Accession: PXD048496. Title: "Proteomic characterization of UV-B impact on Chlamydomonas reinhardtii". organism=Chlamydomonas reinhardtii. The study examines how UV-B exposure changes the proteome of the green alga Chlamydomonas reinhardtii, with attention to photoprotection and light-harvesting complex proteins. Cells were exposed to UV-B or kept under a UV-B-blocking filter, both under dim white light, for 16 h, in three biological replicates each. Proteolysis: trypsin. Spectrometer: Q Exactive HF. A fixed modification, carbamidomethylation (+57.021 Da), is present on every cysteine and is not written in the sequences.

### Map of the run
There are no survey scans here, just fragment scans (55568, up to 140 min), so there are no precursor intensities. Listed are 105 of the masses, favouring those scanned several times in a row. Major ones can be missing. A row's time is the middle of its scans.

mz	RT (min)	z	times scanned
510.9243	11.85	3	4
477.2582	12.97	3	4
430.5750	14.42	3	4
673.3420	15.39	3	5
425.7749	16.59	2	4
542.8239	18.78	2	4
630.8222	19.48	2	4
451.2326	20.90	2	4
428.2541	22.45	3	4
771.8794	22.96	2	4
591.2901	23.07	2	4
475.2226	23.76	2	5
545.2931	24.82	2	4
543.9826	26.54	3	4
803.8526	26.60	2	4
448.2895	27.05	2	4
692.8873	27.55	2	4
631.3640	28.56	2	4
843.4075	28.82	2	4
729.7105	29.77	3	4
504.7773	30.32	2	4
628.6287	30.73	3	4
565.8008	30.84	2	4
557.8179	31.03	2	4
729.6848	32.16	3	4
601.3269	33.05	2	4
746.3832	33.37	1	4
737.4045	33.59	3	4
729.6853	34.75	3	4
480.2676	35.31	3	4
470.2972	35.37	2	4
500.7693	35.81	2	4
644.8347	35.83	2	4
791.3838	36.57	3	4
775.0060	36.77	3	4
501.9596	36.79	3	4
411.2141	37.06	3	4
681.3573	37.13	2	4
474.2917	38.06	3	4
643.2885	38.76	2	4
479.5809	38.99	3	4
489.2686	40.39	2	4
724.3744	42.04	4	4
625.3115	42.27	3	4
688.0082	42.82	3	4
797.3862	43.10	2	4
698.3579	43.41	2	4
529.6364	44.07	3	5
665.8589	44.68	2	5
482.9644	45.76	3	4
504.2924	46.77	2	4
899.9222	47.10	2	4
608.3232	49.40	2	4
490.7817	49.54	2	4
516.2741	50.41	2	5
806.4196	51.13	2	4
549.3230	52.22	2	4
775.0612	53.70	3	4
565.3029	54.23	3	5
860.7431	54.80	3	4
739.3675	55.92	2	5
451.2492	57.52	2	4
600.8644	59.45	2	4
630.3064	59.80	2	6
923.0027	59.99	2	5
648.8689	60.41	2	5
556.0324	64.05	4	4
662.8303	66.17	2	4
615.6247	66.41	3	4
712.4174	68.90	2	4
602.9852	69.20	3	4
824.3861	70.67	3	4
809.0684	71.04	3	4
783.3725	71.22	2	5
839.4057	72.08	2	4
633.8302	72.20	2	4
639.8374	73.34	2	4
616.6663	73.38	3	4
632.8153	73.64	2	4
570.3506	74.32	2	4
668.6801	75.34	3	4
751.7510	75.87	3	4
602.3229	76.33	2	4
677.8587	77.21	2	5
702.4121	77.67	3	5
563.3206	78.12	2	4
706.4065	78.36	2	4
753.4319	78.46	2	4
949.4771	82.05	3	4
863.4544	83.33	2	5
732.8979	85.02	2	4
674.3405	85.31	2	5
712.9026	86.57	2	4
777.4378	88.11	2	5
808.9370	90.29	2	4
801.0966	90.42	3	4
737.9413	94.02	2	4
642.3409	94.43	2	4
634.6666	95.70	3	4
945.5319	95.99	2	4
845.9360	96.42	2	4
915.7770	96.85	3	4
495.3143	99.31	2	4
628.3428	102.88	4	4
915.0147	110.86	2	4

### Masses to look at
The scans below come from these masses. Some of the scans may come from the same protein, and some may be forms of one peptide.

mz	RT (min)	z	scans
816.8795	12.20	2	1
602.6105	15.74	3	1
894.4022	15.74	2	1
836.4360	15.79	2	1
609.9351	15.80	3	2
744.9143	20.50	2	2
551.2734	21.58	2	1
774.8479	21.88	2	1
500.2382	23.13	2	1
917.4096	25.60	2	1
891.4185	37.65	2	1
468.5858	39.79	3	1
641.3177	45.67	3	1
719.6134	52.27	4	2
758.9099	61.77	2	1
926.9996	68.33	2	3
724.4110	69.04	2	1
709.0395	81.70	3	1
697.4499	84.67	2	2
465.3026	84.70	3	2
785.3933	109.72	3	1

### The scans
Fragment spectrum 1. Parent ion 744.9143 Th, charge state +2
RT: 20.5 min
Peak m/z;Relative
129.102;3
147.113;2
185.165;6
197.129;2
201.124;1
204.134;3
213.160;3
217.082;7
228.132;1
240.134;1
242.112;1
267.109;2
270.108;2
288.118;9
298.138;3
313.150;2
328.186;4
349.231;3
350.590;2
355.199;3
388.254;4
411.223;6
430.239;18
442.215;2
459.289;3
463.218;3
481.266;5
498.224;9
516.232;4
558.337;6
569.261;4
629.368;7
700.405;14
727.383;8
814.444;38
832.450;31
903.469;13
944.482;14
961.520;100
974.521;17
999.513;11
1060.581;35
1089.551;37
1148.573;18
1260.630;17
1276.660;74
Annotated peaks:
a2	185.165
internal TV	201.124
b2	213.160
b3	328.186
b4-H2O	411.223
y4	430.239
internal DTVF	463.218
y9²⁺	481.266
y5	558.337
y6	629.368
y7	700.405
y8	814.444
y9-NH3	944.482
y9	961.520
y10	1060.581
y12	1276.660
Interpretation: VIDTVFNAAKPASR (prob. 99%)
From: Uncharacterized protein (CHLRE_16g680700v5, A8J3W1)
Another precursor seems to contribute: TDALDAAGNTTAAIGK [z=2] - y1 147.113, y2 204.134, b2 217.082, b3 288.118, y4 388.254, y5 459.289, b5 516.232, y9 832.450, y11 974.521, y12 1089.551

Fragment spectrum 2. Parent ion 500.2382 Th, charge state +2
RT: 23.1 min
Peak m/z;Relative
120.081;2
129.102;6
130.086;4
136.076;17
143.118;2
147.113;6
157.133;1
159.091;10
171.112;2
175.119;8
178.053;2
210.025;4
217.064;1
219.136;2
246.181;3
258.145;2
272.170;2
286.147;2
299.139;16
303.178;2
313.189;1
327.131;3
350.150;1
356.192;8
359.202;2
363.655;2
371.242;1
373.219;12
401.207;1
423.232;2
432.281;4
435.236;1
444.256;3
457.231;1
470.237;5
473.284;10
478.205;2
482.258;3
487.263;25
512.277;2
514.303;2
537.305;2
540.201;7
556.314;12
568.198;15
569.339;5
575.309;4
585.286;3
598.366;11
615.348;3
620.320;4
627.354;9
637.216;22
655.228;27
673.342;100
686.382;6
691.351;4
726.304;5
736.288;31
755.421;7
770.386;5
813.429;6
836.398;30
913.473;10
Annotated peaks:
Y immonium	136.076
W immonium	159.091
y1	175.119
a2	299.139
b2	327.131
internal YW	350.150
y3-NH3	356.192
y3	373.219
y4-NH3	470.237
y4	487.263
y5	673.342
y6	836.398
Interpretation: YYWNPTR (prob. 99%)
From: Ribulose bisphosphate carboxylase/oxygenase activase, chloroplastic (P23489)

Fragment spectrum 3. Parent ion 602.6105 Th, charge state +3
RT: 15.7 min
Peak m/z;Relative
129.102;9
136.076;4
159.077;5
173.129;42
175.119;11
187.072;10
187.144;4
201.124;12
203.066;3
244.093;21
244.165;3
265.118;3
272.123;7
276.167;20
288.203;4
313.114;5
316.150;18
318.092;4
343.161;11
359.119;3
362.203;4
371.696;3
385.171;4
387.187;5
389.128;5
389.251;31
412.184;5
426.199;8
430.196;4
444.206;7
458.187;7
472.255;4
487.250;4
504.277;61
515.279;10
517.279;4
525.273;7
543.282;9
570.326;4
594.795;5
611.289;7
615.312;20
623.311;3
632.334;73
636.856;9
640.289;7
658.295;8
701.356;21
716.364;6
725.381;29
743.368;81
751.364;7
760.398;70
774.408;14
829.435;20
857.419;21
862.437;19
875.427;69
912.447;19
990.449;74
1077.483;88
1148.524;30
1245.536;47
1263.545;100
Annotated peaks:
internal AS	159.077
a2	173.129
y1	175.119
internal DA	187.072
b2	201.124
internal SD	203.066
internal DQ	244.093
internal GVD	272.123
y2	276.167
b3	316.150
internal SDD	318.092
internal DAGV	343.161
internal DDQ	359.119
y6-H2O²⁺	371.696
b4	387.187
internal DASD	389.128
y3	389.251
b5-H2O	426.199
b5	444.206
y4-NH3	487.250
y4	504.277
a6	515.279
b6-H2O	525.273
b6	543.282
y5-NH3	615.312
y5	632.334
b7-H2O	640.289
y6-NH3	743.368
y6	760.398
y7-H2O	857.419
y7	875.427
y8	990.449
y9	1077.483
y10	1148.524
y11-H2O	1245.536
y11	1263.545
Interpretation: SIDAGVDASDDQQDITR (prob. 99%)
From: Ribulose bisphosphate carboxylase/oxygenase activase, chloroplastic (P23489)

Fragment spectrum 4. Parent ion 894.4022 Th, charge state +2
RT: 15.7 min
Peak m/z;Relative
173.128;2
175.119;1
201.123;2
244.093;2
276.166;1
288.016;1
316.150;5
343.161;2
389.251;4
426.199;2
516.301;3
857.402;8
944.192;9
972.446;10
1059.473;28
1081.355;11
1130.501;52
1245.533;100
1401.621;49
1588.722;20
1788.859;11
Annotated peaks:
a2	173.128
y1	175.119
b2	201.123
internal DQ	244.093
y2	276.166
b3	316.150
internal DAGV	343.161
y3	389.251
b5-H2O	426.199
y7	857.402
y8	972.446
y9	1059.473
y10	1130.501
y11	1245.533
y13	1401.621
Interpretation: SIDAGVDASDDQQD[-18.0106]ITR (prob. 40%); SIDAGVDASDD[-18.0106]QQDITR (prob. 40%)
From: Ribulose bisphosphate carboxylase/oxygenase activase, chloroplastic (P23489)

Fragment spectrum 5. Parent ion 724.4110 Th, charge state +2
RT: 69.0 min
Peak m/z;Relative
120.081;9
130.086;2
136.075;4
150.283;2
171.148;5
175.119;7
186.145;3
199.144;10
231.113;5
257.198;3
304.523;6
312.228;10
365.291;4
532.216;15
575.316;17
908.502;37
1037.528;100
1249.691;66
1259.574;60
Annotated peaks:
Y immonium	136.075
a2	171.148
y1	175.119
b2	199.144
b3	312.228
y5	575.316
y9	1037.528
y11	1249.691
Interpretation: VVLVEGIYALSER (prob. 99%)
From: CYTH domain-containing protein (CHLRE_13g590300v5, A0A2K3D121)

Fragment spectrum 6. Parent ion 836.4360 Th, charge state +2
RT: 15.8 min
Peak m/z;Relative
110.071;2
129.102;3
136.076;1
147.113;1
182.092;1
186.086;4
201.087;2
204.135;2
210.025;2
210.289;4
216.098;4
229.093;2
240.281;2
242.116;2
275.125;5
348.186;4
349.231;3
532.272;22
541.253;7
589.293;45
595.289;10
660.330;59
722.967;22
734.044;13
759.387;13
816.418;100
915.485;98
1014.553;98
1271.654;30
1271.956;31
Annotated peaks:
y1-H2O	129.102
y1	147.113
b2	186.086
y2	204.135
internal NT	216.098
internal NN	229.093
y4	348.186
y6	532.272
y7	589.293
y8	660.330
y9	759.387
y10	816.418
y11	915.485
y12	1014.553
Interpretation: ANNTGTVVVGVAGPSGSGK (prob. 99%)
From: CYTH domain-containing protein (CHLRE_13g590300v5, A0A2K3D121)

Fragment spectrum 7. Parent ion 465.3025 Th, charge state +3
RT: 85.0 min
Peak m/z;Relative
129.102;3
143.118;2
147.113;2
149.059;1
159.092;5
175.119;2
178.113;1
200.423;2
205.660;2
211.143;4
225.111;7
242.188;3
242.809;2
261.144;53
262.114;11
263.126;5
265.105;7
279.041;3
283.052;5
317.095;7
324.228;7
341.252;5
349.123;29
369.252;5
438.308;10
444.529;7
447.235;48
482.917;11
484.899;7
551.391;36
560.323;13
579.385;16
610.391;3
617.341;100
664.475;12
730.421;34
Annotated peaks:
y1-H2O	129.102
y1	147.113
W immonium	159.092
b4-NH3²⁺	211.143
b2	242.188
b3-NH3	324.228
b3	341.252
b4	438.308
y4	447.235
b5	551.391
y5	560.323
y6	617.341
b6	664.475
y7	730.421
Interpretation: IKVPLILGIWGGK (prob. 99%)
From: Ribulose bisphosphate carboxylase/oxygenase activase, chloroplastic (P23489)

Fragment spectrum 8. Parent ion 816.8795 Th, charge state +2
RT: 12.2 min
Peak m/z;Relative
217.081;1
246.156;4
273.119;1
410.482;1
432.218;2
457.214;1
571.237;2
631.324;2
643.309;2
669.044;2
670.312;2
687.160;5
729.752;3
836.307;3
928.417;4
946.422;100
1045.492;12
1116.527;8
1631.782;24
Annotated peaks:
b2	217.081
y2	246.156
internal NSA	273.119
y4	432.218
b6-NH3	571.237
y10-H2O	928.417
y10	946.422
y11	1045.492
y12	1116.527
Interpretation: SEVNSAVPASGSDADAR (prob. 90%)
From: Uncharacterized protein (CHLRE_03g180000v5, A0A2K3DXP4)

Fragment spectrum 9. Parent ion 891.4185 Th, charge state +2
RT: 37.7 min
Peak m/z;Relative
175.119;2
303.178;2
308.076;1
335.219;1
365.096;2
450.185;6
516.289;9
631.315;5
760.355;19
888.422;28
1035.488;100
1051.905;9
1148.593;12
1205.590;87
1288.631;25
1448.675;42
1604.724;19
Annotated peaks:
y1	175.119
y2	303.178
internal CM[+15.9949]	308.076
internal CM[+15.9949]G	365.096
y4	516.289
y5	631.315
y6	760.355
y7	888.422
y8	1035.488
y10	1205.590
y11-CH4SO	1288.631
Interpretation: IGVCM[+15.9949]GIFQEDNVQR (prob. 99%)
From: Ribulose bisphosphate carboxylase/oxygenase activase, chloroplastic (P23489)

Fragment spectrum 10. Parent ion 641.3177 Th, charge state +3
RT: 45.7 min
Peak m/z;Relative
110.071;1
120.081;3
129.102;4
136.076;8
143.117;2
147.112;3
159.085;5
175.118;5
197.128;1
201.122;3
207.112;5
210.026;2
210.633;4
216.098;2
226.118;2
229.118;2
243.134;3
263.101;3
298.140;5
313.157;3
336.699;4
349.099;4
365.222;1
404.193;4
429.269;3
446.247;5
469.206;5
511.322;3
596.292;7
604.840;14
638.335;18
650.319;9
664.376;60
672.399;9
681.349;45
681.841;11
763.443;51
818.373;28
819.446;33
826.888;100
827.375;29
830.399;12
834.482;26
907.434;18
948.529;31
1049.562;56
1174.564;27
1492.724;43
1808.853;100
Annotated peaks:
F immonium	120.081
a2	143.117
y1	175.118
y5²⁺	336.699
internal CMG	349.099
y9²⁺	596.292
y5	672.399
y11²⁺	681.349
y13-NH3²⁺	818.373
y13²⁺	826.888
y9-NH3	1174.564
y12	1492.724
y15	1808.853
Interpretation: IGVCMGIFQEDNVQRR (prob. 90%)
From: Ribulose bisphosphate carboxylase/oxygenase activase, chloroplastic (P23489)

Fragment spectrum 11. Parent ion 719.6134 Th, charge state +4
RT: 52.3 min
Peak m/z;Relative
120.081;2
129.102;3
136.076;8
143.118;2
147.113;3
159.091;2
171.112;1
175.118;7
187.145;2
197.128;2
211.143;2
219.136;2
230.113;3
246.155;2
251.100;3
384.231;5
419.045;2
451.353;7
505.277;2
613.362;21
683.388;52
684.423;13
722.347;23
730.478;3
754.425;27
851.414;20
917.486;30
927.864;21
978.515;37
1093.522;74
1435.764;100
Annotated peaks:
b2-NH3²⁺	120.081
Y immonium	136.076
y1	175.118
b3	384.231
b6	683.388
y6	722.347
b7	754.425
y17²⁺	851.414
b8	917.486
Interpretation: RVQLADAYLSGAELAGHGGSSLPEAYSR (prob. 90%)
From: Ribulose bisphosphate carboxylase/oxygenase activase, chloroplastic (P23489)

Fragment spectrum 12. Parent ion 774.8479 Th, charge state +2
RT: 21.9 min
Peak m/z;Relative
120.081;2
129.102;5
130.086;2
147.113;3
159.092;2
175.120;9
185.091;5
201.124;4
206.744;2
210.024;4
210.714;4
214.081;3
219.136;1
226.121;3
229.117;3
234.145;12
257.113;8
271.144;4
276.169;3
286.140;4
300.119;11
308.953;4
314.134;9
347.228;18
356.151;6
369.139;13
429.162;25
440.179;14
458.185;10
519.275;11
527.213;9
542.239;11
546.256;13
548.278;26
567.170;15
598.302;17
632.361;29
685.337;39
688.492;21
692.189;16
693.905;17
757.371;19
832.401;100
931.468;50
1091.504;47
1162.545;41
Annotated peaks:
F immonium	120.081
y1	175.120
b2	185.091
y2	276.169
b3	300.119
b4-H2O	369.139
b5-H2O	440.179
b5	458.185
y9²⁺	546.256
y5	548.278
y6	685.337
y7	832.401
y8	931.468
y9	1091.504
y10	1162.545
Interpretation: [+27.9949]-GVDSACVFHNASTR (prob. 85%)
From: glutamate-5-semialdehyde dehydrogenase (CHLRE_03g146527v5, A0A2K3DVH9)

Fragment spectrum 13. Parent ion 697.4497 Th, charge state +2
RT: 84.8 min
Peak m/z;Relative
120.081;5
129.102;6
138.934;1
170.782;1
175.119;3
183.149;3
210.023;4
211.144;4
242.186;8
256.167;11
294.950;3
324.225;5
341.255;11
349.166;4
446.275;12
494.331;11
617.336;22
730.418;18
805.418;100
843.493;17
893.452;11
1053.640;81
Same neutral mass as scan 7, at another charge and at about the same time. The peaks in common include that scan's b2, b3, y6 and y7.
Annotated peaks:
y1-H2O	129.102
internal PL-CO	183.149
internal PL	211.144
b2	242.186
b3-NH3	324.225
b3	341.255
internal PLILG	494.331
y6	617.336
y7	730.418
y8	843.493
y10	1053.640
Interpretation: IKVPLILGIWGGK (prob. 90%)
From: Ribulose bisphosphate carboxylase/oxygenase activase, chloroplastic (P23489)

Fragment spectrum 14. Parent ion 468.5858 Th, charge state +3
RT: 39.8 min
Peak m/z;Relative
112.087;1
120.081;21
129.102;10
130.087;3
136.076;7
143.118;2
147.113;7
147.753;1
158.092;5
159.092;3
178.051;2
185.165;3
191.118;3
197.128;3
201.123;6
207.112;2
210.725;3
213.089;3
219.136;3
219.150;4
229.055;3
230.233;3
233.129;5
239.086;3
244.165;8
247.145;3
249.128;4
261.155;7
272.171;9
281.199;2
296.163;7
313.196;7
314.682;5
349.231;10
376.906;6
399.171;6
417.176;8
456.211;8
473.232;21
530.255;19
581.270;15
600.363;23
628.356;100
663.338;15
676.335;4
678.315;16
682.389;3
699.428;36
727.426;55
Annotated peaks:
R-NH3 immonium	112.087
F immonium	120.081
a2	129.102
y1-NH3	130.087
y1	147.113
internal PD	213.089
internal VF-CO	219.150
internal VF	247.145
y2	261.155
b3	313.196
b6²⁺	314.682
internal FGPD	417.176
y4-NH3	456.211
y4	473.232
y5	530.255
a6	600.363
b6	628.356
a7	699.428
b7	727.426
Interpretation: GVRFPAVFGPDNK (prob. 99%)
From: Uncharacterized protein (CHLRE_02g143550v5, A8J0S5)

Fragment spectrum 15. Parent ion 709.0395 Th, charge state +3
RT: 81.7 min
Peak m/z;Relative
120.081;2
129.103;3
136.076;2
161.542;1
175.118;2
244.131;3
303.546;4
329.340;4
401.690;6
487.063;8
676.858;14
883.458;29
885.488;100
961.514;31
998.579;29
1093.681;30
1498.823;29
Annotated peaks:
y1	175.118
b16²⁺	883.458
y8	885.488
y9	998.579
y14	1498.823
Interpretation: [-17.0265]-QWITDTGVDKIGQQLVNAR (prob. 90%)
From: Ribulose bisphosphate carboxylase/oxygenase activase, chloroplastic (P23489)

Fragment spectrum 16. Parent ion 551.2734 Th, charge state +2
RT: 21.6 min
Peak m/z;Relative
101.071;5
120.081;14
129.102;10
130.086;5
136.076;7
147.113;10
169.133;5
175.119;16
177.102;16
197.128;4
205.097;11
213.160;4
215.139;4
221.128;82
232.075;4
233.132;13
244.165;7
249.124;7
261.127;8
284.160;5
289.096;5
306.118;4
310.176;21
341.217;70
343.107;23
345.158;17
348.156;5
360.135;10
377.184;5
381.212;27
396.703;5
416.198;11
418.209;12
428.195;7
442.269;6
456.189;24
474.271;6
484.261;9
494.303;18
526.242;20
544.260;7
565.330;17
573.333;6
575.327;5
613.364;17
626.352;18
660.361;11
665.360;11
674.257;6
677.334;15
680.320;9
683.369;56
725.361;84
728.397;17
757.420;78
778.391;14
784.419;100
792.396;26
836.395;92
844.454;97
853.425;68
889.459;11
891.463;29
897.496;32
Annotated peaks:
Q immonium	101.071
F immonium	120.081
y1-H2O	129.102
y1-NH3	130.086
Y immonium	136.076
y1	147.113
a2	221.128
b2	249.124
y2	310.176
internal CAL	345.158
internal QCA	360.135
b3	377.184
y3	381.212
internal CALA	416.198
y4	494.303
y5	565.330
y6	725.361
y7-NH3	836.395
y7	853.425
Interpretation: TFQCALAYK (prob. 99%)
From: Ribulose bisphosphate carboxylase/oxygenase activase, chloroplastic (P23489)

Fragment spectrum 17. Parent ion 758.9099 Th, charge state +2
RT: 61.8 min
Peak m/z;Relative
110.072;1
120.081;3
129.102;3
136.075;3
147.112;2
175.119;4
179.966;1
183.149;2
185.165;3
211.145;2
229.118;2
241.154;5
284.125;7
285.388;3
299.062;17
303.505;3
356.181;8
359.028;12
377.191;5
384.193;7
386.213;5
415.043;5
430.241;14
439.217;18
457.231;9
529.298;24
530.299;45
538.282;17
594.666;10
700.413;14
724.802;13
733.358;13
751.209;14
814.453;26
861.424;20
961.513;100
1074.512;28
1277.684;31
Relative to scan 1, this peptide measures about 27.99 Da heavier. Recurring here: that scan's y4, y7, y8 and y9. Shifted by that mass: scan 1's b2 to 241.154, b3 to 356.181.
Annotated peaks:
F immonium	120.081
y1	175.119
internal ID	229.118
b2	241.154
b3	356.181
y4	430.241
b4-H2O	439.217
b4	457.231
b5-H2O	538.282
y7	700.413
y8	814.453
y9	961.513
Interpretation: [+27.9949]-VIDTVFNAAKPASR (prob. 90%)
From: Uncharacterized protein (CHLRE_16g680700v5, A8J3W1)

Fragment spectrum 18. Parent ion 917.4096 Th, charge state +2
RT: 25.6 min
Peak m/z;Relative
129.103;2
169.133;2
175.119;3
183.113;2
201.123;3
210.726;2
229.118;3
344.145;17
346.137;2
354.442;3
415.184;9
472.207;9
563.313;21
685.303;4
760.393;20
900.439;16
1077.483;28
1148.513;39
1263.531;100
Compared with scan 3, this peptide measures about 27.99 Da heavier. The peaks in common include scan 3's y1, y6, y9, y10 and y11. Shifted by that mass: scan 3's b2 to 229.118, b3 to 344.145, b4 to 415.184, b5 to 472.207.
Annotated peaks:
y1	175.119
a2	201.123
b2	229.118
b3	344.145
b4	415.184
b5	472.207
y6	760.393
y9	1077.483
y10	1148.513
y11	1263.531
Interpretation: [+27.9949]-SIDAGVDASDDQQDITR (prob. 80%)
From: Ribulose bisphosphate carboxylase/oxygenase activase, chloroplastic (P23489), if the peptide is right

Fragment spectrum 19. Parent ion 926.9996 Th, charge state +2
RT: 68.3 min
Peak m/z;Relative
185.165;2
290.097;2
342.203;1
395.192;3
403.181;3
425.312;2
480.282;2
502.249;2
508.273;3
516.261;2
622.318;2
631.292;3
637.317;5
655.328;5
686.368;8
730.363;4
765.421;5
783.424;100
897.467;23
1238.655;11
Annotated peaks:
a2	185.165
internal SSD	290.097
internal IDL	342.203
internal PPAE	395.192
internal LSSD	403.181
b5	502.249
internal PPAEL	508.273
internal PPAELE	637.317
y6	686.368
b7	730.363
y7-H2O	765.421
y7	783.424
y8	897.467
y11	1238.655
Interpretation: VLSSDIDLLNPPAELEK (prob. 90%)
From: Small ribosomal subunit protein eS27 (RPS27, P47903)

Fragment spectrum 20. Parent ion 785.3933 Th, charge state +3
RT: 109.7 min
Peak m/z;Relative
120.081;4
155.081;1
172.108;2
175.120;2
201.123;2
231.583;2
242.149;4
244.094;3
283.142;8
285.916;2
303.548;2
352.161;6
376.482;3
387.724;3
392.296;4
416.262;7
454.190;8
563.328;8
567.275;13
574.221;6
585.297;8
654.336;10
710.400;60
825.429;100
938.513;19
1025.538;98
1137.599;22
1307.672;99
Annotated peaks:
F immonium	120.081
internal PG	155.081
y1	175.120
a2	201.123
internal GAL	242.149
internal EN	244.094
internal PGQ	283.142
y4	416.262
b4-H2O	454.190
y5	563.328
b5-H2O	567.275
b5	585.297
y12²⁺	654.336
y6	710.400
y7	825.429
y8	938.513
y9	1025.538
y12	1307.672
Interpretation: EVENLVDTFPGQSIDFFGALR (prob. 90%)
From: Ribulose bisphosphate carboxylase/oxygenase activase, chloroplastic (P23489)

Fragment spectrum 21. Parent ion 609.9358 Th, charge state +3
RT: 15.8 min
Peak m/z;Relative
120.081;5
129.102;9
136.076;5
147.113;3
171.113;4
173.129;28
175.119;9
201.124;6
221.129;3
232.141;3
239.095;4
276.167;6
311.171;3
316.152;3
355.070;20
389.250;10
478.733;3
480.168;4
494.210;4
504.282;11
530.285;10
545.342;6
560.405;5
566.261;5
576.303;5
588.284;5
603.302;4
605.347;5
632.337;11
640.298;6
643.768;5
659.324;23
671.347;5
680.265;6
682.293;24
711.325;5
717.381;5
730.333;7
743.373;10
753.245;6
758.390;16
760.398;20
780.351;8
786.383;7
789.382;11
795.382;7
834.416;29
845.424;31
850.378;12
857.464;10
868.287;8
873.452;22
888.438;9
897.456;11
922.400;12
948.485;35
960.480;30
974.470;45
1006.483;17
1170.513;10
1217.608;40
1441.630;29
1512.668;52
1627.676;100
Relative to scan 3, this peptide measures about 21.98 Da heavier. Recurring here: scan 3's b2, b3, y1, y2, y3, y4, y5 and y6. Shifted by that mass: that scan's y10 to 1170.513.
Annotated peaks:
a2	173.129
y1	175.119
b2	201.124
y2	276.167
b3	316.152
y3	389.250
y4	504.282
y5	632.337
b7-H2O	640.298
b8-H2O	711.325
y6-NH3	743.373
y6	760.398
y10	1170.513
y13	1441.630
y14	1512.668
y15	1627.676
Interpretation: SIDAGVDASDDQQDITR + a sodium ion in place of a proton (+21.982 Da) (site open) (prob. 90%)
From: Ribulose bisphosphate carboxylase/oxygenase activase, chloroplastic (P23489)

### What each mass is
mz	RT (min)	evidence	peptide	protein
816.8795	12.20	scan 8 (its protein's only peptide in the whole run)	SEVNSAVPASGSDADAR	Uncharacterized protein (A0A2K3DXP4) (rests on one peptide)
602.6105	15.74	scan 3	SIDAGVDASDDQQDITR	Ribulose bisphosphate carboxylase/oxygenase activase, chloroplastic (P23489)
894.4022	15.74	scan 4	SIDAGVDASDDQQD[-18.0106]ITR (site uncertain)	Ribulose bisphosphate carboxylase/oxygenase activase, chloroplastic (P23489)
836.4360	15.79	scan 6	ANNTGTVVVGVAGPSGSGK	CYTH domain-containing protein (A0A2K3D121)
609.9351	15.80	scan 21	SIDAGVDASDDQQDITR plus a sodium ion in place of a proton (+21.982 Da), site not determined	Ribulose bisphosphate carboxylase/oxygenase activase, chloroplastic (P23489)
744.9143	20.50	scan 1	VIDTVFNAAKPASR	Uncharacterized protein (A8J3W1)
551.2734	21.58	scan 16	TFQCALAYK	Ribulose bisphosphate carboxylase/oxygenase activase, chloroplastic (P23489)
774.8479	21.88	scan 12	[+27.9949]-GVDSACVFHNASTR	glutamate-5-semialdehyde dehydrogenase (A0A2K3DVH9)
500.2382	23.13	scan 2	YYWNPTR	Ribulose bisphosphate carboxylase/oxygenase activase, chloroplastic (P23489)
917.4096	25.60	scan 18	[+27.9949]-SIDAGVDASDDQQDITR (uncertain)	Ribulose bisphosphate carboxylase/oxygenase activase, chloroplastic (P23489), if the peptide is right
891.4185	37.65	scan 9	IGVCM[+15.9949]GIFQEDNVQR	Ribulose bisphosphate carboxylase/oxygenase activase, chloroplastic (P23489)
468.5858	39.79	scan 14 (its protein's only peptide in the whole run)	GVRFPAVFGPDNK	Uncharacterized protein (A8J0S5) (rests on one peptide)
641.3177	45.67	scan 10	IGVCMGIFQEDNVQRR	Ribulose bisphosphate carboxylase/oxygenase activase, chloroplastic (P23489)
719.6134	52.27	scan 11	RVQLADAYLSGAELAGHGGSSLPEAYSR	Ribulose bisphosphate carboxylase/oxygenase activase, chloroplastic (P23489)
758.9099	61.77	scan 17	[+27.9949]-VIDTVFNAAKPASR	Uncharacterized protein (A8J3W1)
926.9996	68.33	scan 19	VLSSDIDLLNPPAELEK	RPS27
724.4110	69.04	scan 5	VVLVEGIYALSER	CYTH domain-containing protein (A0A2K3D121)
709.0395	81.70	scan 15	[-17.0265]-QWITDTGVDKIGQQLVNAR	Ribulose bisphosphate carboxylase/oxygenase activase, chloroplastic (P23489)
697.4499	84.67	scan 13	IKVPLILGIWGGK	Ribulose bisphosphate carboxylase/oxygenase activase, chloroplastic (P23489)
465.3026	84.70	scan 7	IKVPLILGIWGGK	Ribulose bisphosphate carboxylase/oxygenase activase, chloroplastic (P23489)
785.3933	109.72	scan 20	EVENLVDTFPGQSIDFFGALR	Ribulose bisphosphate carboxylase/oxygenase activase, chloroplastic (P23489)

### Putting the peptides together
- Scans 2, 3, 4, 7, 9, 10, 11, 13, 15, 16, 20 and 21: 9 peptides of Ribulose bisphosphate carboxylase/oxygenase activase, chloroplastic (P23489). These scans cover residues 45-61, 128-140, 145-153, 276-282, 286-322, 332-350 and 381-408 of its 408 residues. Scan 18 may belong here too.
- Scans 5 and 6: 2 peptides of CYTH domain-containing protein (CHLRE_13g590300v5, A0A2K3D121). These scans cover residues 69-87 and 169-181 of its 553 residues.